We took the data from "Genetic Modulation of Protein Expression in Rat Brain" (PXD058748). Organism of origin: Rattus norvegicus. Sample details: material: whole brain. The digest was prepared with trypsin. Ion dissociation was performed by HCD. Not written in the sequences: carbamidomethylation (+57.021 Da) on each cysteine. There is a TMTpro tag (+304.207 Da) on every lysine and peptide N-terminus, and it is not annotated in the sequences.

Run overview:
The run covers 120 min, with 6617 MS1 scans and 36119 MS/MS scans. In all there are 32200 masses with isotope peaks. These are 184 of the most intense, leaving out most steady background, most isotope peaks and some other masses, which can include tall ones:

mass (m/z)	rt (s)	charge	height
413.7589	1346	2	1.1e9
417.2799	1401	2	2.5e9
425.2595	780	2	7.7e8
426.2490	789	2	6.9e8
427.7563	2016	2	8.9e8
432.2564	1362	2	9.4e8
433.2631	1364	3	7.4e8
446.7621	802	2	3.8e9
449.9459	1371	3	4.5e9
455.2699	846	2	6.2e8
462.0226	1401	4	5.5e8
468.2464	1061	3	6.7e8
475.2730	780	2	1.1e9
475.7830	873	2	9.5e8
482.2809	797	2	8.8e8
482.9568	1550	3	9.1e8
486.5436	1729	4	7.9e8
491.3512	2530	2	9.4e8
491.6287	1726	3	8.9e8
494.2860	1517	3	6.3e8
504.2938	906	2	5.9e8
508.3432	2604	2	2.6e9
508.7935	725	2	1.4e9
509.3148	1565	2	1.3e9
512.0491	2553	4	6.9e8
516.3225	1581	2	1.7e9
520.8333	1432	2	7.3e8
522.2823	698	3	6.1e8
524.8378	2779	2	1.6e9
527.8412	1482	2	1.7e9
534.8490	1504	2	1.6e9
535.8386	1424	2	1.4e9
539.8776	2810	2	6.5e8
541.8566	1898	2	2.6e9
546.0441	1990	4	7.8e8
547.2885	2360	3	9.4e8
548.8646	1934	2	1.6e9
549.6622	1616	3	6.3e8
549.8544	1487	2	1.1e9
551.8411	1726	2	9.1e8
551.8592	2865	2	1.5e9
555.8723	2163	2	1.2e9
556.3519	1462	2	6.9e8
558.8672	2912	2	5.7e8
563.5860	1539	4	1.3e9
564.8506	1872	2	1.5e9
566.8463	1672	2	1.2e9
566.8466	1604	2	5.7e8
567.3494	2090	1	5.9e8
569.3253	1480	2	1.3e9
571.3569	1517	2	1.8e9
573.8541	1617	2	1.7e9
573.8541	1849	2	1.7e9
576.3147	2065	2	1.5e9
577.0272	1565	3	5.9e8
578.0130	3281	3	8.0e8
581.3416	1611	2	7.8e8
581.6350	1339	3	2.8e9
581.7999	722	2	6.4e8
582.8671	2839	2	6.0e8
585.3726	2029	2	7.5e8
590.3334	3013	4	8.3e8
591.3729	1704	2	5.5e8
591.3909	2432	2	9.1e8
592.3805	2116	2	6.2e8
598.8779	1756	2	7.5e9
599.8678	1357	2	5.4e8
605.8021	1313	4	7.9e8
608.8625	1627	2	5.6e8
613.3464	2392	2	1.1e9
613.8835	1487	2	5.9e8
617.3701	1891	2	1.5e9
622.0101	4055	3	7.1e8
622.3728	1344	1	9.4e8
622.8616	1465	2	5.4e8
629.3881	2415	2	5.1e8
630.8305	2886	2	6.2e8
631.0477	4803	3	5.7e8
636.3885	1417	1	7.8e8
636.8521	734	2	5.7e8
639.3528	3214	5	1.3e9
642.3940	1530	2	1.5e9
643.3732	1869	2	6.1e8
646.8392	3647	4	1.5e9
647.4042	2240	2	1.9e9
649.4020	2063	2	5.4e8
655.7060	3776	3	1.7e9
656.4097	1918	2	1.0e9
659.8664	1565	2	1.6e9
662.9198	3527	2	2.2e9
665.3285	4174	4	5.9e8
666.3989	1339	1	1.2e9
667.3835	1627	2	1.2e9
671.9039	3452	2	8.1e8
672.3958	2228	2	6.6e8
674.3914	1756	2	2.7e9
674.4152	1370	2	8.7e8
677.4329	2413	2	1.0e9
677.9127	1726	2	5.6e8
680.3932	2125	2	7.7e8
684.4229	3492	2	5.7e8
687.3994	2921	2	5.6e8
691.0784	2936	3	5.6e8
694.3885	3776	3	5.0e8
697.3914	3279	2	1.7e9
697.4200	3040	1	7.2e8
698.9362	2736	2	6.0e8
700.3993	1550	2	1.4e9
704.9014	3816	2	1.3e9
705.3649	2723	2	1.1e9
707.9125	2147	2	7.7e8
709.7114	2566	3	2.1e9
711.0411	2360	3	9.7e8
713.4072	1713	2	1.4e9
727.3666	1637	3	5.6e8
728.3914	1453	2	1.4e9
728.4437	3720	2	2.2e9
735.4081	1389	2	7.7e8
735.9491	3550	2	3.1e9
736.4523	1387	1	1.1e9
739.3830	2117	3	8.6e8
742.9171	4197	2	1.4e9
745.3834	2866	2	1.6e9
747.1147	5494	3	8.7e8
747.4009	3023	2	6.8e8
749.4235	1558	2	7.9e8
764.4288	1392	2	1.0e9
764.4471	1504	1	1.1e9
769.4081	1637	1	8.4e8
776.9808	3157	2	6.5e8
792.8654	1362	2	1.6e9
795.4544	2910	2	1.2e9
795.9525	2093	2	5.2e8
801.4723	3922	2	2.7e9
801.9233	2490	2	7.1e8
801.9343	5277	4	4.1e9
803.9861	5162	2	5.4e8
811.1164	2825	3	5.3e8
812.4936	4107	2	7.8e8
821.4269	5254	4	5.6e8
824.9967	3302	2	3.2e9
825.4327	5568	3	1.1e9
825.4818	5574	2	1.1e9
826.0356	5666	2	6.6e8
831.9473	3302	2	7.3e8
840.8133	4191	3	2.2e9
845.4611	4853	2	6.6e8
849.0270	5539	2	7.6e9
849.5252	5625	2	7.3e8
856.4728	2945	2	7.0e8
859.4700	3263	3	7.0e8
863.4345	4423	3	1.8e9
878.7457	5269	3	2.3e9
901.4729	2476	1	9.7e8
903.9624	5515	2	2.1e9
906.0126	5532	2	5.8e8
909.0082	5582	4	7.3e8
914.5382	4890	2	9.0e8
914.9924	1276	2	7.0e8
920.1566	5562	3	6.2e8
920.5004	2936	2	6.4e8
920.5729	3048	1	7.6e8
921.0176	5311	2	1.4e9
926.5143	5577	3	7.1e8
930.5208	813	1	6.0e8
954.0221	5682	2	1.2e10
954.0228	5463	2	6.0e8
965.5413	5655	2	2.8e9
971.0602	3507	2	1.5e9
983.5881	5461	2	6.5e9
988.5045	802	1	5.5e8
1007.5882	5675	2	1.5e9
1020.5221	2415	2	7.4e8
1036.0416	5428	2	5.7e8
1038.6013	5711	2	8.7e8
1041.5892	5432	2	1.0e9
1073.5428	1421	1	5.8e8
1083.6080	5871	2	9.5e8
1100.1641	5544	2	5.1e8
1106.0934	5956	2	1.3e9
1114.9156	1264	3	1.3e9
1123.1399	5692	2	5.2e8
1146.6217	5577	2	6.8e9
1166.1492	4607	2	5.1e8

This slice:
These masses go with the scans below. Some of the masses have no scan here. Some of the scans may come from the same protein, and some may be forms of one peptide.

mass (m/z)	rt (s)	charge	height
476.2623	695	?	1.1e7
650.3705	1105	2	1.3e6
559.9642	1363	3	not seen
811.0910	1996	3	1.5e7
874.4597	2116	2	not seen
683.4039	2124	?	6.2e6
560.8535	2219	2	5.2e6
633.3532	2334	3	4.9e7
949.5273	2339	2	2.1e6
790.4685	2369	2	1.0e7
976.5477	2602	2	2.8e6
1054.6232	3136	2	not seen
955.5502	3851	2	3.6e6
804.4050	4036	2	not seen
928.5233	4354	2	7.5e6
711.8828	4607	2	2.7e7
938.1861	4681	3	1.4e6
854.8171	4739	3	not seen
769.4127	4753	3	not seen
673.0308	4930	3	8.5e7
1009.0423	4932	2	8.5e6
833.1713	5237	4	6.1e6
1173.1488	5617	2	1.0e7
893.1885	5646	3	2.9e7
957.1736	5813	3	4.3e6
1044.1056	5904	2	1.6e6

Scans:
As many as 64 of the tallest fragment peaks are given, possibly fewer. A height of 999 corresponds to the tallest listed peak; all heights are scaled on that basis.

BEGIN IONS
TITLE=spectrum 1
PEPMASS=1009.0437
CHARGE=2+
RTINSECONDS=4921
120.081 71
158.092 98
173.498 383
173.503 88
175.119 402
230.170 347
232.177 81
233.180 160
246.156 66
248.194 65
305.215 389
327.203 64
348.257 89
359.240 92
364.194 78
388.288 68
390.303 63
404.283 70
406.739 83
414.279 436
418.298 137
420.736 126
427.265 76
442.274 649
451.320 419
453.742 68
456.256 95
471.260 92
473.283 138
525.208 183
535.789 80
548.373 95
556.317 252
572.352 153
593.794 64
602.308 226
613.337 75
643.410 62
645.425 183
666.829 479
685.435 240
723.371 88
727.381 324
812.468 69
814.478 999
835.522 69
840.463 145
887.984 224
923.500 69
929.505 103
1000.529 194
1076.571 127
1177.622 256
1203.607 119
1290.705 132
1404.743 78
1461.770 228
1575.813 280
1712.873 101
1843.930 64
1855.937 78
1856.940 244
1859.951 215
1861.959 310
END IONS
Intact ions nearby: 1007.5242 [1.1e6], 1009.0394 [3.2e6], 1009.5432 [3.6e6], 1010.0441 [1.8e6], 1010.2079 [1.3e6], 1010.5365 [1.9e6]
Peak assignments:
120.081 → Imm-F
158.092 → y1-NH3
175.119 → y1
246.156 → y2
305.215 → intact tag
327.203 → int. IVN
359.240 → y3
414.279 → a1
442.274 → b1
456.256 → y4-NH3
473.283 → y4
535.789 → b7-H2O^2
556.317 → b2
572.352 → y5
593.794 → b8-NH3^2
602.308 → b8^2
613.337 → b3
666.829 → b9^2
685.435 → y6
723.371 → b10^2
727.381 → b4
812.468 → a5
814.478 → y7
840.463 → b5
923.500 → b6-H2O
929.505 → y8
1000.529 → prec-NH3^2
1076.571 → y9
1177.622 → y10
1203.607 → b8
1290.705 → y11
1404.743 → y12
1461.770 → y13
1575.813 → y14
Assignment: HNGNITFDEIVNIAR (confidence 99%)
From: Large ribosomal subunit protein uL11 (Rpl12, P23358)

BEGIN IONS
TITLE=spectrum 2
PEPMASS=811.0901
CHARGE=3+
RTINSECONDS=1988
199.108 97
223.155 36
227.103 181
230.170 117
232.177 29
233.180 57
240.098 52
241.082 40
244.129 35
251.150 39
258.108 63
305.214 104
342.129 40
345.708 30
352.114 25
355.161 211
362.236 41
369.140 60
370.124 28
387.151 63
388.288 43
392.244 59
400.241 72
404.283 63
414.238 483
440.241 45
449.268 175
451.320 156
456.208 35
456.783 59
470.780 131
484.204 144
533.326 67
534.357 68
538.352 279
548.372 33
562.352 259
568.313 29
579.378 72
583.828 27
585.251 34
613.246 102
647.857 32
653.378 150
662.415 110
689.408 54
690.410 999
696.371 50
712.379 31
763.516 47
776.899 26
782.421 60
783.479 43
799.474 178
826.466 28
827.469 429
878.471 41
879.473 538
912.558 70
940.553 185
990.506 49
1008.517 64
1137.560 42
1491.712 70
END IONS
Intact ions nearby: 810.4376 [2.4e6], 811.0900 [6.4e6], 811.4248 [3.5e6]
Peak assignments:
199.108 → int. PE-CO
223.155 → int. HL-CO
227.103 → int. PE
240.098 → int. EQ-H2O
251.150 → int. HL
258.108 → int. EQ
305.214 → intact tag
342.129 → int. PED
355.161 → int. PEQ
362.236 → b1
369.140 → int. EQE-H2O
387.151 → int. EQE
414.238 → b5^2
440.241 → y5^2
449.268 → b2
451.320 → y1
470.780 → b6^2
484.204 → int. PEQE
534.357 → a3
538.352 → y2
562.352 → b3
583.828 → b8^2
613.246 → int. PEQEE
647.857 → b9^2
653.378 → y3
662.415 → a4
690.410 → b4
712.379 → b10^2
776.899 → b11^2
782.421 → y4
799.474 → a5
827.469 → b5
879.473 → y5
912.558 → a6
940.553 → b6
990.506 → y6-H2O
1008.517 → y6
1137.560 → y7
1491.712 → y10
Assignment: GSIQHLPEQEEPEDSK (confidence 99%)
From: Fetuin-B (Fetub, Q9QX79)

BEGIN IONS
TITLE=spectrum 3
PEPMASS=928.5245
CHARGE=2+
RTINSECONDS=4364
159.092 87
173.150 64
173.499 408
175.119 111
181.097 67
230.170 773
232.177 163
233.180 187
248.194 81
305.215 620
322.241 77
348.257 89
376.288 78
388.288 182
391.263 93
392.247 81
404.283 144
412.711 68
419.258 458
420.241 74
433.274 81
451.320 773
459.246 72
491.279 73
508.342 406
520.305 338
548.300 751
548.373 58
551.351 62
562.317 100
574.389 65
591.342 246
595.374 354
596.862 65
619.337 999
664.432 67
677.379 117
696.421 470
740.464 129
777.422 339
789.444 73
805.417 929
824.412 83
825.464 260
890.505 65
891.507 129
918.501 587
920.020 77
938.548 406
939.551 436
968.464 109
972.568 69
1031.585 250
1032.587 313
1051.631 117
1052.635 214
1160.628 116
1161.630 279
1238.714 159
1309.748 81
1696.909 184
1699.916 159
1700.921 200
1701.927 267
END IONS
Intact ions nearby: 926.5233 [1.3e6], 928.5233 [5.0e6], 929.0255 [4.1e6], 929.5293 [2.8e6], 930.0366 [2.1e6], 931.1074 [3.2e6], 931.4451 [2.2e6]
Peak assignments:
159.092 → Imm-W
305.215 → intact tag
391.263 → a1
419.258 → b1
451.320 → y1
508.342 → y2
520.305 → a2
548.300 → b2
591.342 → a3
595.374 → y3
619.337 → b3
696.421 → y4
777.422 → a4
805.417 → b4
825.464 → y5
890.505 → a5
918.501 → b5
920.020 → prec-NH3^2
938.548 → y6
939.551 → y6 13C
1031.585 → b6
1032.587 → b6 13C
1051.631 → y7
1160.628 → b7
Assignment: NEAWILETSGK (confidence 99%)
From: Secernin 3 (Scrn3, A0A0G2K189)

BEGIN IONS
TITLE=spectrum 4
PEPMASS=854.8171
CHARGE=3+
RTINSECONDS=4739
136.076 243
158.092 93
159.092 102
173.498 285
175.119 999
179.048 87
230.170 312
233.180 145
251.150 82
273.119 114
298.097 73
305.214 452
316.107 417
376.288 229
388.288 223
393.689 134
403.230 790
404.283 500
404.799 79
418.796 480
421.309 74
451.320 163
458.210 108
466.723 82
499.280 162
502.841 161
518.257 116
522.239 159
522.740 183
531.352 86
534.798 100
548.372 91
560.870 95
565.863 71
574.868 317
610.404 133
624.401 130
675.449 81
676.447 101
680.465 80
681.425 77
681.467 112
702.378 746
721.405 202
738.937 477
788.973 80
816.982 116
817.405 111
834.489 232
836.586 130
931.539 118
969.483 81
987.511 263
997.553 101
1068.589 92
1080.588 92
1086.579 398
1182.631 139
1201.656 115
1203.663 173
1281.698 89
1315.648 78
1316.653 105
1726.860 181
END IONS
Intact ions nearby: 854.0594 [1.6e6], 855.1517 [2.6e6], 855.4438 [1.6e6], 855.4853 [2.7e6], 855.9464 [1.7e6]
Peak assignments:
158.092 → y1-NH3
175.119 → y1
273.119 → y2-NH3
305.214 → intact tag
376.288 → a1
403.230 → y3
404.283 → b1
418.796 → b2^2
502.841 → b4^2
518.257 → y4
531.352 → b5^2
565.863 → b6-H2O^2
574.868 → b6^2
624.401 → b7^2
681.425 → b8^2
702.378 → y6
738.937 → b9^2
816.982 → b11^2
817.405 → y7
836.586 → b2
987.511 → y9
1086.579 → y10
1315.648 → y12
1316.653 → y12 13C
1726.860 → y17
Assignment: VKPAGSVNDVGLDALDLDR (confidence 99%)
From: Ena/VASP-like protein (Evl, O08719)

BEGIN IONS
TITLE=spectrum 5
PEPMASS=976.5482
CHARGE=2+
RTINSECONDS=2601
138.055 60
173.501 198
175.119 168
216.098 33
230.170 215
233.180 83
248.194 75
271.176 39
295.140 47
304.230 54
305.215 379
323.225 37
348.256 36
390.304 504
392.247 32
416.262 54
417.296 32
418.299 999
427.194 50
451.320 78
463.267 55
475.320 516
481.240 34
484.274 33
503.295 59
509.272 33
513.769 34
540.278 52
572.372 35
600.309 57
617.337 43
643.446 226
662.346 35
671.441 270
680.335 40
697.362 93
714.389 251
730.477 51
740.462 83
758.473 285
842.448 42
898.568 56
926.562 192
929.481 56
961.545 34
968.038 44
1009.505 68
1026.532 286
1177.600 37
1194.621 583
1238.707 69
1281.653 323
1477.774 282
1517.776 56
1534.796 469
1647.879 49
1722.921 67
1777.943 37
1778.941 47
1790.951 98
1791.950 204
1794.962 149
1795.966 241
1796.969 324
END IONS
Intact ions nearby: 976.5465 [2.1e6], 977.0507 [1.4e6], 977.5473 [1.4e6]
Peak assignments:
175.119 → y1
216.098 → int. SQ
271.176 → y2-NH3
305.215 → intact tag
390.304 → a1
416.262 → y3
418.299 → b1
427.194 → int. SQPN
475.320 → b2
481.240 → int. PAPSQ
503.295 → y4
513.769 → y9^2
540.278 → y10-H2O^2
572.372 → b3
600.309 → y5-NH3
617.337 → y5
643.446 → a4
671.441 → b4
697.362 → y6-NH3
714.389 → y6
730.477 → a5
740.462 → b5-H2O
758.473 → b5
842.448 → y7
898.568 → a7
926.562 → b7
929.481 → y8
968.038 → prec-NH3^2
1009.505 → y9-NH3
1026.532 → y9
1177.600 → y11-NH3
1194.621 → y11
1238.707 → b10
1281.653 → y12
1477.774 → y14
1517.776 → y15-NH3
1534.796 → y15
1647.879 → b14-NH3
Assignment: LGPVSPAPSQPNSQIR (confidence 99%)
From: Death-inducer obliterator 1 (Dido1, A0A8I5ZXE0)

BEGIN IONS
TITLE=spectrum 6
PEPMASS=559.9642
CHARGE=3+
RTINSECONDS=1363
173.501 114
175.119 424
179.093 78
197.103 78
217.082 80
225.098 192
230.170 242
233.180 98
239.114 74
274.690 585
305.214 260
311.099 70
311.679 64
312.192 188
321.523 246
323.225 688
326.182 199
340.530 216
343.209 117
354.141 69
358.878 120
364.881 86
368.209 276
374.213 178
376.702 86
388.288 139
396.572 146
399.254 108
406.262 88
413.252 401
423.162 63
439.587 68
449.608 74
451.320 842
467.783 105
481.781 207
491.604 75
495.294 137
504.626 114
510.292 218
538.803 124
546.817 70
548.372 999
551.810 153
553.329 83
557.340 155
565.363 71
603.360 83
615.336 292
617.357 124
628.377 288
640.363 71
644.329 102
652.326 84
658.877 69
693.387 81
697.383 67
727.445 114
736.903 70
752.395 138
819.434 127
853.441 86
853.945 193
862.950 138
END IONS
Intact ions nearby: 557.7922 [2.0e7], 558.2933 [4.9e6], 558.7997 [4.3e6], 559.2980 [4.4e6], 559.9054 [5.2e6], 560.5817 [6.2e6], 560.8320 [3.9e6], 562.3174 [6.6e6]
Peak assignments:
175.119 → y1
305.214 → intact tag
376.702 → y6^2
406.262 → b1
553.329 → b2
615.336 → y5
640.363 → b3
697.383 → b4
752.395 → y6
853.441 → y7
Assignment: TFSGQTHGFVHR (confidence 90%)
From: Carboxymethylenebutenolidase homolog (Cmbl, Q7TP52)

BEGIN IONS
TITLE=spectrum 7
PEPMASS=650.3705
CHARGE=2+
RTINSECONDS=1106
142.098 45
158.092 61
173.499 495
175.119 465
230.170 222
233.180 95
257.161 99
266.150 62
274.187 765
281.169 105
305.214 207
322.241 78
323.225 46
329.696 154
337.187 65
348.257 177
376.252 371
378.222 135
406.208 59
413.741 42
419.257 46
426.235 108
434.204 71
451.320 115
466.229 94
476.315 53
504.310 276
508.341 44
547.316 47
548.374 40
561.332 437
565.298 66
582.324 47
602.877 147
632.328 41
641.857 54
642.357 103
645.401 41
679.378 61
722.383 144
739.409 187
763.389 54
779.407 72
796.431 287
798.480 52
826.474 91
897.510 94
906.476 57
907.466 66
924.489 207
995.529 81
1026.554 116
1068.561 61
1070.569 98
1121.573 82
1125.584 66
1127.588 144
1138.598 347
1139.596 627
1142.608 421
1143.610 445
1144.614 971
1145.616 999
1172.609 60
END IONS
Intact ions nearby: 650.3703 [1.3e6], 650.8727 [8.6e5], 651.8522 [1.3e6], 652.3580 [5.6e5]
Peak assignments:
158.092 → y1-NH3
175.119 → y1
257.161 → y2-NH3
266.150 → int. PPA
274.187 → y2
305.214 → intact tag
337.187 → int. PPAA
348.257 → a1
376.252 → b1
466.229 → int. PPAAE
476.315 → a2
504.310 → b2
561.332 → b3
565.298 → int. PPAAEV
641.857 → prec-NH3^2
642.357 → y6
722.383 → y7-NH3
739.409 → y7
779.407 → y8-NH3
796.431 → y8
798.480 → a6
826.474 → b6
897.510 → b7
906.476 → y9-H2O
907.466 → y9-NH3
924.489 → y9
1026.554 → b8
Assignment: AQGPPAAEVR (confidence 99%)
From: Ganglioside-induced differentiation-associated protein 1 (Gdap1, D4A5X7)

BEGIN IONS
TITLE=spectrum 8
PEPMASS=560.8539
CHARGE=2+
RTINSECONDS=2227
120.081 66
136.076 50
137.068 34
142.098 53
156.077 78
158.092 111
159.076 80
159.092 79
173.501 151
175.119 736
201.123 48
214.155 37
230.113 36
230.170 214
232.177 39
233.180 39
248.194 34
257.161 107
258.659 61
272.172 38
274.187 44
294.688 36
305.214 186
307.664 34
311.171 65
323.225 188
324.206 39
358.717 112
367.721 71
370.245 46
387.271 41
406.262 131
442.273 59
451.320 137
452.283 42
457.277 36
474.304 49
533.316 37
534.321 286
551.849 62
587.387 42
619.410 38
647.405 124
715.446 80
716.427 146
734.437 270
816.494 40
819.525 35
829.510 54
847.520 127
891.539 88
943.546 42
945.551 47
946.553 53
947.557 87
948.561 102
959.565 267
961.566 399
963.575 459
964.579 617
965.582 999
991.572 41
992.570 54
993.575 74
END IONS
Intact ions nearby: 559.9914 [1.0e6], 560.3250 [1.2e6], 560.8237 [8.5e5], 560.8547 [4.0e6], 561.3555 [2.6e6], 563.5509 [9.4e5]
Peak assignments:
158.092 → y1-NH3
175.119 → y1
257.161 → y2-NH3
274.187 → y2
305.214 → intact tag
370.245 → y3-NH3
387.271 → y3
406.262 → b1
457.277 → y4-NH3
474.304 → y4
534.321 → b2
551.849 → prec-H2O^2
587.387 → y5
619.410 → a3
647.405 → b3
715.446 → y6
716.427 → b4-H2O
734.437 → b4
819.525 → a5
829.510 → b5-H2O
847.520 → b5
Assignment: TQISLVR (confidence 99%)
From: DNA-directed RNA polymerase subunit beta (Polr2b, A6JCV0)

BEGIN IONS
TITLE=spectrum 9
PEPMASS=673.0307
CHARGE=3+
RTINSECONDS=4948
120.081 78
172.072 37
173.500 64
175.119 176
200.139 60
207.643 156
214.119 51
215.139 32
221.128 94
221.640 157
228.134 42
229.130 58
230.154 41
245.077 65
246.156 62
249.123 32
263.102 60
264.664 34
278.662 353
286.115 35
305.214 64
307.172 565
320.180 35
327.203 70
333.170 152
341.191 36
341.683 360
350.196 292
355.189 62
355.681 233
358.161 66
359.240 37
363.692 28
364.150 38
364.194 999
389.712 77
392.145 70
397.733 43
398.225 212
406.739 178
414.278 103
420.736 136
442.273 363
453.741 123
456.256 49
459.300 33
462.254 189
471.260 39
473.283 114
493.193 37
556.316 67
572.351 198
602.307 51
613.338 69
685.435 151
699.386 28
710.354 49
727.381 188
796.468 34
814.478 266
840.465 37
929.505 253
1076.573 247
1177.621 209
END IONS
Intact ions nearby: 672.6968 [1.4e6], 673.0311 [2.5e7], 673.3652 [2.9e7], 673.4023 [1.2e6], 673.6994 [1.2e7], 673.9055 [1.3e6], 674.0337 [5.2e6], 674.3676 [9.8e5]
Same neutral mass as scan 1, in a different charge state and at about the same time. Recurring here: that scan's y3, y4, y5, y6, y7, y8, y9 and y10.
Peak assignments:
120.081 → Imm-F
172.072 → int. NG
175.119 → y1
200.139 → int. NI-CO
214.119 → int. VN
215.139 → int. IT
221.128 → int. TF-CO
221.640 → b1^2
228.134 → int. NI
229.130 → y2-NH3
245.077 → int. DE
246.156 → y2
249.123 → int. TF
263.102 → int. FD
278.662 → b2^2
286.115 → int. NGN
305.214 → intact tag
307.172 → b3^2
327.203 → int. IVN
355.189 → b4-H2O^2
355.681 → b4-NH3^2
358.161 → int. DEI
359.240 → y3
364.150 → int. TFD
364.194 → b4^2
392.145 → int. FDE
414.278 → a1
420.736 → b5^2
442.273 → b1
456.256 → y4-NH3
462.254 → b6-H2O^2
471.260 → b6^2
473.283 → y4
493.193 → int. TFDE
556.316 → b2
572.351 → y5
602.307 → b8^2
613.338 → b3
685.435 → y6
699.386 → a4
710.354 → b4-NH3
727.381 → b4
796.468 → y7-H2O
814.478 → y7
840.465 → b5
929.505 → y8
1076.573 → y9
1177.621 → y10
Assignment: HNGNITFDEIVNIAR (confidence 99%)
From: Large ribosomal subunit protein uL11 (Rpl12, P23358)

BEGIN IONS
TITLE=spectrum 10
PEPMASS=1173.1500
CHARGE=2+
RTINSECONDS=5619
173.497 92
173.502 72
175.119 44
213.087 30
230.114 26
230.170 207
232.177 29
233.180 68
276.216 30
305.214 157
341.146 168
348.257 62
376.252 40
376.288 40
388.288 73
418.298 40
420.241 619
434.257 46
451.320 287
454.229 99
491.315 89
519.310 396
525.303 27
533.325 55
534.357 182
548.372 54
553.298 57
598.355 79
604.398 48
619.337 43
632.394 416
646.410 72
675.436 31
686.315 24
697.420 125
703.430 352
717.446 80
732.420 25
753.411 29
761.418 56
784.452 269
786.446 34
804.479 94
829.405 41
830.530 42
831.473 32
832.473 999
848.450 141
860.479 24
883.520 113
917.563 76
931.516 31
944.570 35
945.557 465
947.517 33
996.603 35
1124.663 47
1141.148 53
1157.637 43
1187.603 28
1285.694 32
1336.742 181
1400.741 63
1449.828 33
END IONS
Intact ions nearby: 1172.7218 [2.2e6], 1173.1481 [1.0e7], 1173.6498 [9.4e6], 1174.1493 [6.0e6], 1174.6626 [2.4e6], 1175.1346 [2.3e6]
Peak assignments:
213.087 → int. PD
305.214 → intact tag
341.146 → int. PDQ
420.241 → b1
451.320 → y1
454.229 → int. IPDQ
491.315 → a2
519.310 → b2
534.357 → y2-CH4SO
553.298 → int. PDQLV
598.355 → y2
604.398 → a3
632.394 → b3
675.436 → a4
697.420 → y3-CH4SO
703.430 → b4
761.418 → y3
784.452 → y4-CH4SO
804.479 → a5
832.473 → b5
848.450 → y4
883.520 → y5-CH4SO
917.563 → a6
945.557 → b6
947.517 → y5
996.603 → y6-CH4SO
1124.663 → y7-CH4SO
1141.148 → prec-CH4SO^2
1157.637 → b8
1285.694 → b9
1336.742 → y9-CH4SO
1400.741 → y9
1449.828 → y10-CH4SO
Assignment: DVLAEIPDQLVSYM[Oxidation]K (confidence 99%)
From: Copine-5 (Cpne5, A0A8I6A0U5)

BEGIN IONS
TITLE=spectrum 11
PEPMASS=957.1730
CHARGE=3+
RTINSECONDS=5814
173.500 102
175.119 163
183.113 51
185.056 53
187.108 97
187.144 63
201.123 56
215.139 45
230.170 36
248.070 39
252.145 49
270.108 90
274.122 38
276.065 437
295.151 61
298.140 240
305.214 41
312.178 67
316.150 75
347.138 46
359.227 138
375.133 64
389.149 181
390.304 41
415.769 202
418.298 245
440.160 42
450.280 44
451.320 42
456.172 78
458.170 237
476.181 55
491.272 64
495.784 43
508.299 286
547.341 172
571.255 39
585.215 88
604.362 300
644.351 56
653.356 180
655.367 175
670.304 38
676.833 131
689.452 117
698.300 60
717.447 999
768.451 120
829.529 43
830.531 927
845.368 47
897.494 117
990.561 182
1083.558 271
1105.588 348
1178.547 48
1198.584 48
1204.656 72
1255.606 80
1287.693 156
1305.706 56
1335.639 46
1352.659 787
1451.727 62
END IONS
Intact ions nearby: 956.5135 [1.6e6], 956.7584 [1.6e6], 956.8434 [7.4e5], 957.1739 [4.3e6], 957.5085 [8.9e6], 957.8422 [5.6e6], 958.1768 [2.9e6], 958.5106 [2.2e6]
Peak assignments:
175.119 → y1
183.113 → int. VT-H2O
187.144 → int. TL-CO
201.123 → int. VT
215.139 → int. TL
248.070 → int. CD-CO
270.108 → int. PGD
274.122 → int. LC
276.065 → int. CD
295.151 → y2-NH3
298.140 → int. DVT-H2O
305.214 → intact tag
312.178 → y2
316.150 → int. DVT
375.133 → int. CDV
389.149 → int. LCD
390.304 → a1
418.298 → b1
456.172 → int. PGDGE
476.181 → int. CDVT
491.272 → y4-NH3
508.299 → y4
547.341 → b2
585.215 → int. PGDGEE
604.362 → b3
655.367 → y5
676.833 → y12^2
689.452 → a4
717.447 → b4
768.451 → y6
830.531 → b5
897.494 → y7
990.561 → b6
1083.558 → y9
1105.588 → b7
1198.584 → y10
1204.656 → b8
1255.606 → y11
1287.693 → b9-H2O
1305.706 → b9
1335.639 → y12-NH3
1352.659 → y12
1451.727 → y13
Assignment: IEGLLCDVTLVPGDGEEIFPVHR (confidence 99%)
From: Kelch-like 9 (Drosophila) (Klhl9, B5DEL5)

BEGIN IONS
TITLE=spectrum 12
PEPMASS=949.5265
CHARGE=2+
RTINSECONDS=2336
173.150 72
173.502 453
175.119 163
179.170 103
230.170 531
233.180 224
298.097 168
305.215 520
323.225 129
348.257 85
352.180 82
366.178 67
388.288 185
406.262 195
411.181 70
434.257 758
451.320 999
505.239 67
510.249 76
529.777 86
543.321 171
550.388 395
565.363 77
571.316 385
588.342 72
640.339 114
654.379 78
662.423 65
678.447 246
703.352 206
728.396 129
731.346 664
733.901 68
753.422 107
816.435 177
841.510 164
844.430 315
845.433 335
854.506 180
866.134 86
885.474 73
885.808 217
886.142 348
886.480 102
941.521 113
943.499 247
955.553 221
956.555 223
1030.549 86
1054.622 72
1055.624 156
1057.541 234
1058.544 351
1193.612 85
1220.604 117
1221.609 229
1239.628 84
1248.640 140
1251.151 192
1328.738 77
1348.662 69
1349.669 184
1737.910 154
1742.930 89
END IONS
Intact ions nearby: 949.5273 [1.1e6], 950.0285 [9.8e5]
Peak assignments:
298.097 → int. HC
305.215 → intact tag
406.262 → a1
411.181 → int. HCI
434.257 → b1
451.320 → y1
505.239 → int. VNYQ
510.249 → int. HCIV
543.321 → a2
550.388 → y2
571.316 → b2
678.447 → y3
703.352 → a3
731.346 → b3
816.435 → a4
841.510 → y4
844.430 → b4
845.433 → b4 13C
943.499 → b5
955.553 → y5
956.555 → y5 13C
1054.622 → y6
1057.541 → b6
1220.604 → b7
1348.662 → b8
Assignment: EHCIVNYQVK (confidence 99%)
From: Carboxymethylenebutenolidase homolog (Cmbl, Q7TP52)

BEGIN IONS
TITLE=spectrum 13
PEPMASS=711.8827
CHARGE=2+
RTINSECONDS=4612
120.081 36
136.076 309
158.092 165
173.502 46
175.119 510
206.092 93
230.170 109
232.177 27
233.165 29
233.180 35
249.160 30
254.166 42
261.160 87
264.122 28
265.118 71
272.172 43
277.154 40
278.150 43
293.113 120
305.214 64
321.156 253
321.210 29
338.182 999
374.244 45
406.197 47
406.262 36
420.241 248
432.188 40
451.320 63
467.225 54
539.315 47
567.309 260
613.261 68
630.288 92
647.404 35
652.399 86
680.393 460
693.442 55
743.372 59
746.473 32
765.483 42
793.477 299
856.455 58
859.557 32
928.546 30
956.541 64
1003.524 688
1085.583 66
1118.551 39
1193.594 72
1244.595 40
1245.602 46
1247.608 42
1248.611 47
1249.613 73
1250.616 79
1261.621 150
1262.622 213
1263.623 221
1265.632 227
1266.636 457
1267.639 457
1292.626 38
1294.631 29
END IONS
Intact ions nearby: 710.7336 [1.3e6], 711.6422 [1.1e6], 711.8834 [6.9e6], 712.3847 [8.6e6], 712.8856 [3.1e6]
Peak assignments:
120.081 → Imm-F
136.076 → Imm-Y
158.092 → y1-NH3
175.119 → y1
233.165 → int. FL-CO
249.160 → int. IY-CO
261.160 → int. FL
265.118 → int. YE-CO
277.154 → int. IY
293.113 → int. YE
305.214 → intact tag
321.156 → y2-NH3
338.182 → y2
374.244 → int. FLI
406.197 → int. IYE
420.241 → b1
467.225 → y3
539.315 → a2
567.309 → b2
613.261 → y4-NH3
630.288 → y4
652.399 → a3
680.393 → b3
743.372 → y5
765.483 → a4
793.477 → b4
856.455 → y6
928.546 → a5
956.541 → b5
1003.524 → y7
1085.583 → b6
Assignment: DFLIYEYR (confidence 99%)
From: Sodium channel regulatory subunit beta-3 (Scn3b, Q9JK00)

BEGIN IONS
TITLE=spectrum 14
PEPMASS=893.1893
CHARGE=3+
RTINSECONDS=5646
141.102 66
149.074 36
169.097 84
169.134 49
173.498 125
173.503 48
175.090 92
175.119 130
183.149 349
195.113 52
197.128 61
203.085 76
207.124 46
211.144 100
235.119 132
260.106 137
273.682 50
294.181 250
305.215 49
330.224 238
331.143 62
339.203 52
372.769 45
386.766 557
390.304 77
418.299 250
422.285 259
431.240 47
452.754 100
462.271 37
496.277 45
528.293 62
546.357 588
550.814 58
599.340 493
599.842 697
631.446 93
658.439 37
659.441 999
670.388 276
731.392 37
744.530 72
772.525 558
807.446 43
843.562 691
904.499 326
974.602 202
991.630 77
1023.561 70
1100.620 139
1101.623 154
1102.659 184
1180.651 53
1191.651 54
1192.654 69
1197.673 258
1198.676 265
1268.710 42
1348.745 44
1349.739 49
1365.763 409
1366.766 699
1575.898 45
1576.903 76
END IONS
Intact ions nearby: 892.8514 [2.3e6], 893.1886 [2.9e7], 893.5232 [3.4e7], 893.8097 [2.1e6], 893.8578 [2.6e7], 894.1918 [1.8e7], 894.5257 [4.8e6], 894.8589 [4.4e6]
Peak assignments:
141.102 → int. PA-CO
169.097 → int. PA
169.134 → int. PV-CO
175.090 → int. AM-CO
175.119 → y1
183.149 → int. PI-CO
195.113 → int. PP
197.128 → int. PV
203.085 → int. AM
207.124 → int. PH-CO
211.144 → int. PI
235.119 → int. PH
260.106 → int. MQ
294.181 → int. PPV
305.215 → intact tag
331.143 → int. AMQ
339.203 → int. QPI
390.304 → a1
418.299 → b1
431.240 → int. PVPH
452.754 → y8^2
462.271 → int. PAPPV
496.277 → int. PVLAD
528.293 → int. PPVPH
546.357 → b2
550.814 → y10^2
599.340 → y11^2
599.842 → y11^2 13C
631.446 → a3
659.441 → b3
670.388 → y6
744.530 → a4
772.525 → b4
807.446 → y7
843.562 → b5
904.499 → y8
974.602 → b6
1100.620 → y10
1101.623 → y10 13C
1102.659 → b7
1180.651 → y11-NH3
1197.673 → y11
1198.676 → y11 13C
1268.710 → y12
1348.745 → y13-NH3
1349.739 → y13-NH3 13C
1365.763 → y13
1575.898 → y15
1576.903 → y15 13C
Assignment: IQLIAMQPIPAPPVPHPVLADR (confidence 99%)
From: KIAA1549 homolog (Kiaa1549, D3Z9D0)

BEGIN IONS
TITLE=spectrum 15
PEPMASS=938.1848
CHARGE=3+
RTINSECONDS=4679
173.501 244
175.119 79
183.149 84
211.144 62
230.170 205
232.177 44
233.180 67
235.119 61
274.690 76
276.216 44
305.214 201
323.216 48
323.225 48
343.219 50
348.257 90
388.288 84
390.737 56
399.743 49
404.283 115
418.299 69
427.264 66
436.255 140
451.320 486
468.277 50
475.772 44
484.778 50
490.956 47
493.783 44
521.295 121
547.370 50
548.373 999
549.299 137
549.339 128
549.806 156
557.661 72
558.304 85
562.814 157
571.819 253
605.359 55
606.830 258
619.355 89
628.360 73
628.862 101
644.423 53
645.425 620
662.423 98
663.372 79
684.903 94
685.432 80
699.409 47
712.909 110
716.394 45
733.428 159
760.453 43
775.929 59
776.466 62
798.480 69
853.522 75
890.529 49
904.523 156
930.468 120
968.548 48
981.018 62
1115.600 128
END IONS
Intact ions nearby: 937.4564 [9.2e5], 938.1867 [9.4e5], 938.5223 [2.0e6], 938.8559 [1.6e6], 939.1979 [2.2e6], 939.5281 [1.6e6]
Peak assignments:
235.119 → int. HP
274.690 → y2^2
305.214 → intact tag
343.219 → y3^2
427.264 → y5^2
436.255 → b1
451.320 → y1
475.772 → y6-NH3^2
521.295 → b6^2
548.373 → y2
549.339 → b2
562.814 → b7-H2O^2
571.819 → b7^2
619.355 → b8-H2O^2
628.360 → b8^2
628.862 → b8^2 13C
662.423 → b3
684.903 → b9^2
685.432 → y3
776.466 → b4
853.522 → y5
904.523 → b5
Assignment: MLINQHTLLFGGDTNPAHPK (confidence 99%)
From: Protein-serine/threonine kinase (Pdk3, A6IPZ9)

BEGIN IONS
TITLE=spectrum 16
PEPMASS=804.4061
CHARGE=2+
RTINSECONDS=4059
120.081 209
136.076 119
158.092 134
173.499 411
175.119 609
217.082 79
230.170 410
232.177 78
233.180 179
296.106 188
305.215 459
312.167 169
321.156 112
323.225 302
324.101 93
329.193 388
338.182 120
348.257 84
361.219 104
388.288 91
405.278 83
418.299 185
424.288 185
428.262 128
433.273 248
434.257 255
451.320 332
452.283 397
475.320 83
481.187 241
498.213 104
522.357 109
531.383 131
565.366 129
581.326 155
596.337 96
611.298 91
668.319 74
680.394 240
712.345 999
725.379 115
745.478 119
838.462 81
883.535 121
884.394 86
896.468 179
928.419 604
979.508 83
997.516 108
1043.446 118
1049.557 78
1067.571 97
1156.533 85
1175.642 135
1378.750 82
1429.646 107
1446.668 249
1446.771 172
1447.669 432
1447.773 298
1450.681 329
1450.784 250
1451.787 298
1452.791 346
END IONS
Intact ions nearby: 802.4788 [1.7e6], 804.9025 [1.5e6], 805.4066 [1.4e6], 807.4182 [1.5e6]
Peak assignments:
120.081 → Imm-F
136.076 → Imm-Y
158.092 → y1-NH3
175.119 → y1
305.215 → intact tag
321.156 → y2-NH3
338.182 → y2
424.288 → a1
452.283 → b1
481.187 → y3-NH3
498.213 → y3
565.366 → b2
611.298 → y4
680.394 → b3
712.345 → y5
896.468 → b5
928.419 → y7
979.508 → b6-H2O
997.516 → b6
1043.446 → y8
1156.533 → y9
Assignment: FLDTDTICYR (confidence 99%)
From: ATP synthase mitochondrial F1 complex assembly factor 2 (Atpaf2, A0ABK0LH14)

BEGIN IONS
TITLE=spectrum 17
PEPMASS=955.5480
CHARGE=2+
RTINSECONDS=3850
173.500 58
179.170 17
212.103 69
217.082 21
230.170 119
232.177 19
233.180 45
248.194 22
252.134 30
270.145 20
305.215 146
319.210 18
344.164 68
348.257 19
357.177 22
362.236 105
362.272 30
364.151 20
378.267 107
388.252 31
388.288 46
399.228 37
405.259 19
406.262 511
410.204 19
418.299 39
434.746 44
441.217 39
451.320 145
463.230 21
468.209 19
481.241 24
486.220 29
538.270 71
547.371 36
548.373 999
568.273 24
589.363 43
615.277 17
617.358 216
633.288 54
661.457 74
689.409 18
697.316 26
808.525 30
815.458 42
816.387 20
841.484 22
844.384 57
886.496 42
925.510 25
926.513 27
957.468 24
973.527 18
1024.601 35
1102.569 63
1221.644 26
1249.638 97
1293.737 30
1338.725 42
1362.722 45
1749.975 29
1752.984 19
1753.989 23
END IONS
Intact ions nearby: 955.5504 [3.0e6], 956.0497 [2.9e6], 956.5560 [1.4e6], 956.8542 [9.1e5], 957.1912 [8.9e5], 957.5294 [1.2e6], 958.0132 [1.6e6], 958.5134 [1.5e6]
Peak assignments:
212.103 → int. PN
217.082 → int. SE
252.134 → int. PTA-H2O
270.145 → int. PTA
305.215 → intact tag
357.177 → int. PTAS
364.151 → int. SEF
378.267 → a1
406.262 → b1
410.204 → int. PNPT
451.320 → y1
481.241 → int. PNPTA
486.220 → int. PTASE
548.373 → y2
568.273 → int. PNPTAS
589.363 → a3
617.358 → b3
633.288 → int. PTASEF
661.457 → y3
808.525 → y4
815.458 → b5
886.496 → b6
973.527 → b7
1024.601 → y6
1102.569 → b8
1221.644 → a9
1249.638 → b9
1293.737 → y9
1362.722 → b10
Assignment: TPNPTASEFIPK (confidence 99%)
From: PAN2-PAN3 deadenylation complex subunit PAN3 (Pan3, A0ABK0L940)

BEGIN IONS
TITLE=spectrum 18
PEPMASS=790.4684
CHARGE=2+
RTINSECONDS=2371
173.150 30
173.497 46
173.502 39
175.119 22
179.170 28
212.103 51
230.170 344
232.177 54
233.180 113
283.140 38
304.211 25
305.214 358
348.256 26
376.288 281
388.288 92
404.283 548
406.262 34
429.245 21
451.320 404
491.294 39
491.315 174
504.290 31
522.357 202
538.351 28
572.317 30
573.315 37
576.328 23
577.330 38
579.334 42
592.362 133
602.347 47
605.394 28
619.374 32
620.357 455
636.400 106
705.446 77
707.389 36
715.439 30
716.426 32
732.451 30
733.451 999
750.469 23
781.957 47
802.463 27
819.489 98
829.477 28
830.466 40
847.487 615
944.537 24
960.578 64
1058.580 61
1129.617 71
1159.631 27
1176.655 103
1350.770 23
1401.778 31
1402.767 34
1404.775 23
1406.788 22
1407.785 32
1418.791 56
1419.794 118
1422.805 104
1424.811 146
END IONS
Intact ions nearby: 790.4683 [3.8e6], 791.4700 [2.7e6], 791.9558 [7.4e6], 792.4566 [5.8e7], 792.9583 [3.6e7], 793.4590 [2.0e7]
Peak assignments:
212.103 → int. NP
283.140 → int. PNA
305.214 → intact tag
376.288 → a1
404.283 → b1
451.320 → y1
491.315 → b2
522.357 → y2
592.362 → a3
602.347 → b3-H2O
619.374 → y3-NH3
620.357 → b3
636.400 → y3
715.439 → y4-H2O
716.426 → y4-NH3
781.957 → prec-NH3^2
819.489 → a5
829.477 → b5-H2O
847.487 → b5
944.537 → b6
960.578 → y6
1058.580 → b7
1129.617 → b8
1159.631 → y8-NH3
1176.655 → y8
Assignment: VSELNPNAK (confidence 99%)
From: La ribonucleoprotein 4B (Larp4b, A0A8I6AUI4)

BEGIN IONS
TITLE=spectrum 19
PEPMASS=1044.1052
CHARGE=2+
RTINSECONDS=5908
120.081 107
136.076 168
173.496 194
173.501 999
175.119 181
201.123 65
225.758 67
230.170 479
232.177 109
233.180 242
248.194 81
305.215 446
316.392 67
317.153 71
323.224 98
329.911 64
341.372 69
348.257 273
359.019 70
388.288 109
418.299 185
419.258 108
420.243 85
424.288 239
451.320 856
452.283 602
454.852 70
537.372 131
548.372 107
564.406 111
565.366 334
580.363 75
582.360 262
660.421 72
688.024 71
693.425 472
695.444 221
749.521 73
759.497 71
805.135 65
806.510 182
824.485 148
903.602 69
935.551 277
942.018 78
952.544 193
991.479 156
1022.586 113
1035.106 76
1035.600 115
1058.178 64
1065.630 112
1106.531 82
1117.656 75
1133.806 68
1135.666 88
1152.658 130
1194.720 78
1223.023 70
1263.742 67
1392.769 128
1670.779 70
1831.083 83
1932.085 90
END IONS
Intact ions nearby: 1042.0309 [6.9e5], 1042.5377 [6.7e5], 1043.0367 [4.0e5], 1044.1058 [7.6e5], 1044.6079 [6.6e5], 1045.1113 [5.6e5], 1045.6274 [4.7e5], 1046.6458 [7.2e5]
Peak assignments:
120.081 → Imm-F
201.123 → int. SL
305.215 → intact tag
424.288 → a1
451.320 → y1
452.283 → b1
537.372 → a2
565.366 → b2
582.360 → y2
693.425 → b3
695.444 → y3
806.510 → b4
824.485 → y4
935.551 → b5
952.544 → y5
1022.586 → b6
1035.106 → prec-H2O^2
1035.600 → prec-NH3^2
1065.630 → y6
1117.656 → b7-H2O
1135.666 → b7
1152.658 → y7
1392.769 → b9
Assignment: FLQLESLQELMK (confidence 99%)
From: Golgi brefeldin A resistant guanine nucleotide exchange factor 1 (Gbf1, F1M8X9)

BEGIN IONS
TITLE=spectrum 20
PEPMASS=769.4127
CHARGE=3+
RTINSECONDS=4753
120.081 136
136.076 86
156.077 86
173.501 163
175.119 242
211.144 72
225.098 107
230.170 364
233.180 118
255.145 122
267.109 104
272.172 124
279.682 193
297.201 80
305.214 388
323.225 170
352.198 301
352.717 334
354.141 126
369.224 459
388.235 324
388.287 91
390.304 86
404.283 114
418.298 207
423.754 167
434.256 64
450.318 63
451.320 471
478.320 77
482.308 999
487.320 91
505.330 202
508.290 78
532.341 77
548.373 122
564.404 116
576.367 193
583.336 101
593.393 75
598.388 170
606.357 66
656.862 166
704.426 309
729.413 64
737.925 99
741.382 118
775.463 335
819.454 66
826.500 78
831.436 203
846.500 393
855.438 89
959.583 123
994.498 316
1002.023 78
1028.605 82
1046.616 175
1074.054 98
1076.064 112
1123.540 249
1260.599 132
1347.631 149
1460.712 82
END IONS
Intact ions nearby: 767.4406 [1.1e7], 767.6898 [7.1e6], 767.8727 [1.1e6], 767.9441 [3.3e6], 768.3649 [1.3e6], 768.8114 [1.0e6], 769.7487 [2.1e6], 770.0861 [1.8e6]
Peak assignments:
120.081 → Imm-F
136.076 → Imm-Y
175.119 → y1
211.144 → int. LP
225.098 → int. SH
255.145 → y2-NH3
267.109 → int. HE
272.172 → y2
305.214 → intact tag
352.198 → y3-NH3
354.141 → int. SHE
369.224 → y3
390.304 → a1
418.298 → b1
482.308 → y4
487.320 → b2-H2O
505.330 → b2
548.373 → a3
576.367 → b3
583.336 → b9-H2O^2
656.862 → b10^2
704.426 → b4
775.463 → b5
831.436 → y7
846.500 → b6
855.438 → b13^2
959.583 → b7
994.498 → y8
1028.605 → b8-H2O
1046.616 → b8
1123.540 → y9
1260.599 → y10
1347.631 → y11
1460.712 → y12
Assignment: LSAQAALSHEYFSDLPPR (confidence 90%)
From: Cyclin-dependent kinase 14 (Cdk14, A0A8I6A7V5)

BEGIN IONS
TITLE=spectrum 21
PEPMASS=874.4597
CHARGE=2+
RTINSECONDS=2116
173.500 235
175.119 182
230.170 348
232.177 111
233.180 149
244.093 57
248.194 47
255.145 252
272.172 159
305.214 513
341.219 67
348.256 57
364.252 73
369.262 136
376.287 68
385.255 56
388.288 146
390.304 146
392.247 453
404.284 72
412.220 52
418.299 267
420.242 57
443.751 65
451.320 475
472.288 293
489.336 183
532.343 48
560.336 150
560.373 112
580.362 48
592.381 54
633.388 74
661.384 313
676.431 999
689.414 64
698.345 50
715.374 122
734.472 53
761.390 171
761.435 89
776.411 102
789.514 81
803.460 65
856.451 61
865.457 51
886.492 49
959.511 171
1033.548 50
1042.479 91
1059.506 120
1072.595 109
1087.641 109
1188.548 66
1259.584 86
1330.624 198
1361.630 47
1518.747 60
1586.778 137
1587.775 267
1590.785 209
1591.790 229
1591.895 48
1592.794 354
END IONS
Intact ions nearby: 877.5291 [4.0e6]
Peak assignments:
175.119 → y1
255.145 → y2-NH3
272.172 → y2
305.214 → intact tag
385.255 → y3
390.304 → a1
418.299 → b1
472.288 → y4
489.336 → b2
560.373 → b3
689.414 → b4
698.345 → y6-NH3
715.374 → y6
803.460 → b5
865.457 → prec-H2O^2
886.492 → b6-H2O
1033.548 → b7
1042.479 → y9-NH3
1059.506 → y9
1188.548 → y10
1259.584 → y11
1330.624 → y12
Assignment: LAAENTENESLPR (confidence 99%)
From: Death-inducer obliterator 1 (Dido1, A0A8I5ZXE0)

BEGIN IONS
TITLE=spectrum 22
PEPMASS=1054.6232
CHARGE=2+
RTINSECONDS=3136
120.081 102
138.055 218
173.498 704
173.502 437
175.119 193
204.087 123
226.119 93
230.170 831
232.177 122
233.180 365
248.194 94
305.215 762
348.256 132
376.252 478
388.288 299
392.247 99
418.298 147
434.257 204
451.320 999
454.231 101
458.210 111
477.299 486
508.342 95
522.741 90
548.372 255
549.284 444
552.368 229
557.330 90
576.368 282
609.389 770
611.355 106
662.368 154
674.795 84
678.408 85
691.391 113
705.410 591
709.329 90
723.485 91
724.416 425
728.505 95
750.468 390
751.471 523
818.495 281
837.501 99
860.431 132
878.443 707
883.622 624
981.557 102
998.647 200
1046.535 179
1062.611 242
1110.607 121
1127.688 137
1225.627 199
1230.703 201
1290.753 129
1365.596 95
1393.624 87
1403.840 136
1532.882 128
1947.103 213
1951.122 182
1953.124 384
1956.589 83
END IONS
Peak assignments:
305.215 → intact tag
348.256 → a1
376.252 → b1
451.320 → y1
477.299 → b2
548.372 → a3
576.368 → b3
705.410 → b4
818.495 → b5
883.622 → y2
981.557 → b6
998.647 → y3
1110.607 → b7
1127.688 → y4
1225.627 → b8
1290.753 → y5
1403.840 → y6
1532.882 → y7
Assignment: ATVELYEDKK (confidence 99%)
From: Protein-serine/threonine kinase (Pdk3, A6IPZ9)

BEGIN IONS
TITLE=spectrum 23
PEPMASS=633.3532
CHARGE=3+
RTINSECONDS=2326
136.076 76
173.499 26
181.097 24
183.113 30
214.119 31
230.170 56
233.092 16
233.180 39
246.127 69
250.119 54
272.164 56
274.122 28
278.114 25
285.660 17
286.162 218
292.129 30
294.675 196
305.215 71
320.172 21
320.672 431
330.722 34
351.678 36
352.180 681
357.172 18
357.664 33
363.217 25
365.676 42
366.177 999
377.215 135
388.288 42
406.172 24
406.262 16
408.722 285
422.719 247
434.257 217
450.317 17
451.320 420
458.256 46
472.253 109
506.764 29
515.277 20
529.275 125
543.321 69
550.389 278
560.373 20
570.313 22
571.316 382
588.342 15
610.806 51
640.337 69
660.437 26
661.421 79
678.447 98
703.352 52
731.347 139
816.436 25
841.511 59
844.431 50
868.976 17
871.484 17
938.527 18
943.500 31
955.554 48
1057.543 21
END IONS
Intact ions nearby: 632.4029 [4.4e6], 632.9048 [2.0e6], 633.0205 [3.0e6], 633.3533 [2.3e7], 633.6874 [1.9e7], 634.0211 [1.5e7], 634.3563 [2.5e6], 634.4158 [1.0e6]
The same neutral mass as scan 12, at another charge and at about the same time. Shared peaks include scan 12's b4, b5, b6, y1, y2, y3, y4 and y5.
Peak assignments:
136.076 → Imm-Y
214.119 → int. VN
246.127 → int. CI-CO
250.119 → int. NY-CO
274.122 → int. CI
278.114 → int. NY
286.162 → b2^2
292.129 → int. YQ
305.215 → intact tag
357.172 → b3-H2O^2
366.177 → b3^2
406.172 → int. NYQ
406.262 → a1
422.719 → b4^2
434.257 → b1
451.320 → y1
472.253 → b5^2
529.275 → b6^2
543.321 → a2
550.389 → y2
571.316 → b2
610.806 → b7^2
660.437 → y3-H2O
661.421 → y3-NH3
678.447 → y3
703.352 → a3
731.347 → b3
816.436 → a4
841.511 → y4
844.431 → b4
938.527 → y5-NH3
943.500 → b5
955.554 → y5
1057.543 → b6
Assignment: EHCIVNYQVK (confidence 99%)
From: Carboxymethylenebutenolidase homolog (Cmbl, Q7TP52)

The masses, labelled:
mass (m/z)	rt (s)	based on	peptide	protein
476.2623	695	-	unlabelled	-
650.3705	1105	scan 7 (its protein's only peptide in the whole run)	AQGPPAAEVR	Gdap1 (rests on one peptide)
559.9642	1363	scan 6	TFSGQTHGFVHR	Cmbl
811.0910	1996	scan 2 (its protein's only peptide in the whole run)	GSIQHLPEQEEPEDSK	Fetub (rests on one peptide)
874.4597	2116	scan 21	LAAENTENESLPR	Dido1
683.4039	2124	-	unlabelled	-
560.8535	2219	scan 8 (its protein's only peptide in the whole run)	TQISLVR	Polr2b (rests on one peptide)
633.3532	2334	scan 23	EHCIVNYQVK	Cmbl
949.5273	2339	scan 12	EHCIVNYQVK	Cmbl
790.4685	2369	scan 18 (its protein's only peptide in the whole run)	VSELNPNAK	Larp4b (rests on one peptide)
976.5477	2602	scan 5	LGPVSPAPSQPNSQIR	Dido1
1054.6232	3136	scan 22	ATVELYEDKK	Pdk3
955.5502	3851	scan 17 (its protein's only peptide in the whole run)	TPNPTASEFIPK	Pan3 (rests on one peptide)
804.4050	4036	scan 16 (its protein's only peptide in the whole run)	FLDTDTICYR	Atpaf2 (rests on one peptide)
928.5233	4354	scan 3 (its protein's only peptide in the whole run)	NEAWILETSGK	Scrn3 (rests on one peptide)
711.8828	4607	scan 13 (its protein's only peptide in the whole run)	DFLIYEYR	Scn3b (rests on one peptide)
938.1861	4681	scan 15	MLINQHTLLFGGDTNPAHPK	Pdk3
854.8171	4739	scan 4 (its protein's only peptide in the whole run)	VKPAGSVNDVGLDALDLDR	Evl (rests on one peptide)
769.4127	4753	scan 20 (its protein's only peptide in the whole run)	LSAQAALSHEYFSDLPPR	Cdk14 (rests on one peptide)
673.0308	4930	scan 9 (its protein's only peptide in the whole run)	HNGNITFDEIVNIAR	Rpl12 (rests on one peptide)
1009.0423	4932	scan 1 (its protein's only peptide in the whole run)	HNGNITFDEIVNIAR	Rpl12 (rests on one peptide)
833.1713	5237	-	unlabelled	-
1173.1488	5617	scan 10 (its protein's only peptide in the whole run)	DVLAEIPDQLVSYM[Oxidation]K	Cpne5 (rests on one peptide)
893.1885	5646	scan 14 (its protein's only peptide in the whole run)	IQLIAMQPIPAPPVPHPVLADR	KIAA1549 homolog (D3Z9D0) (rests on one peptide)
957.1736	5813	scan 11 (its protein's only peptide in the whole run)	IEGLLCDVTLVPGDGEEIFPVHR	Klhl9 (rests on one peptide)
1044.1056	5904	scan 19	FLQLESLQELMK	Gbf1

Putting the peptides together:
- Scans 5 and 21: 2 peptides of Death-inducer obliterator 1 (Dido1, A0A8I5ZXE0). These scans cover residues 655-670 and 1564-1576 of its 2258 residues.
- Scans 6, 12 and 23: 2 peptides of Carboxymethylenebutenolidase homolog (Cmbl, Q7TP52). These scans cover residues 196-217 of its 245 residues.
- Scans 15 and 22: 2 peptides of Protein-serine/threonine kinase (Pdk3, A6IPZ9). These scans cover residues 163-182 and 255-264 of its 415 residues.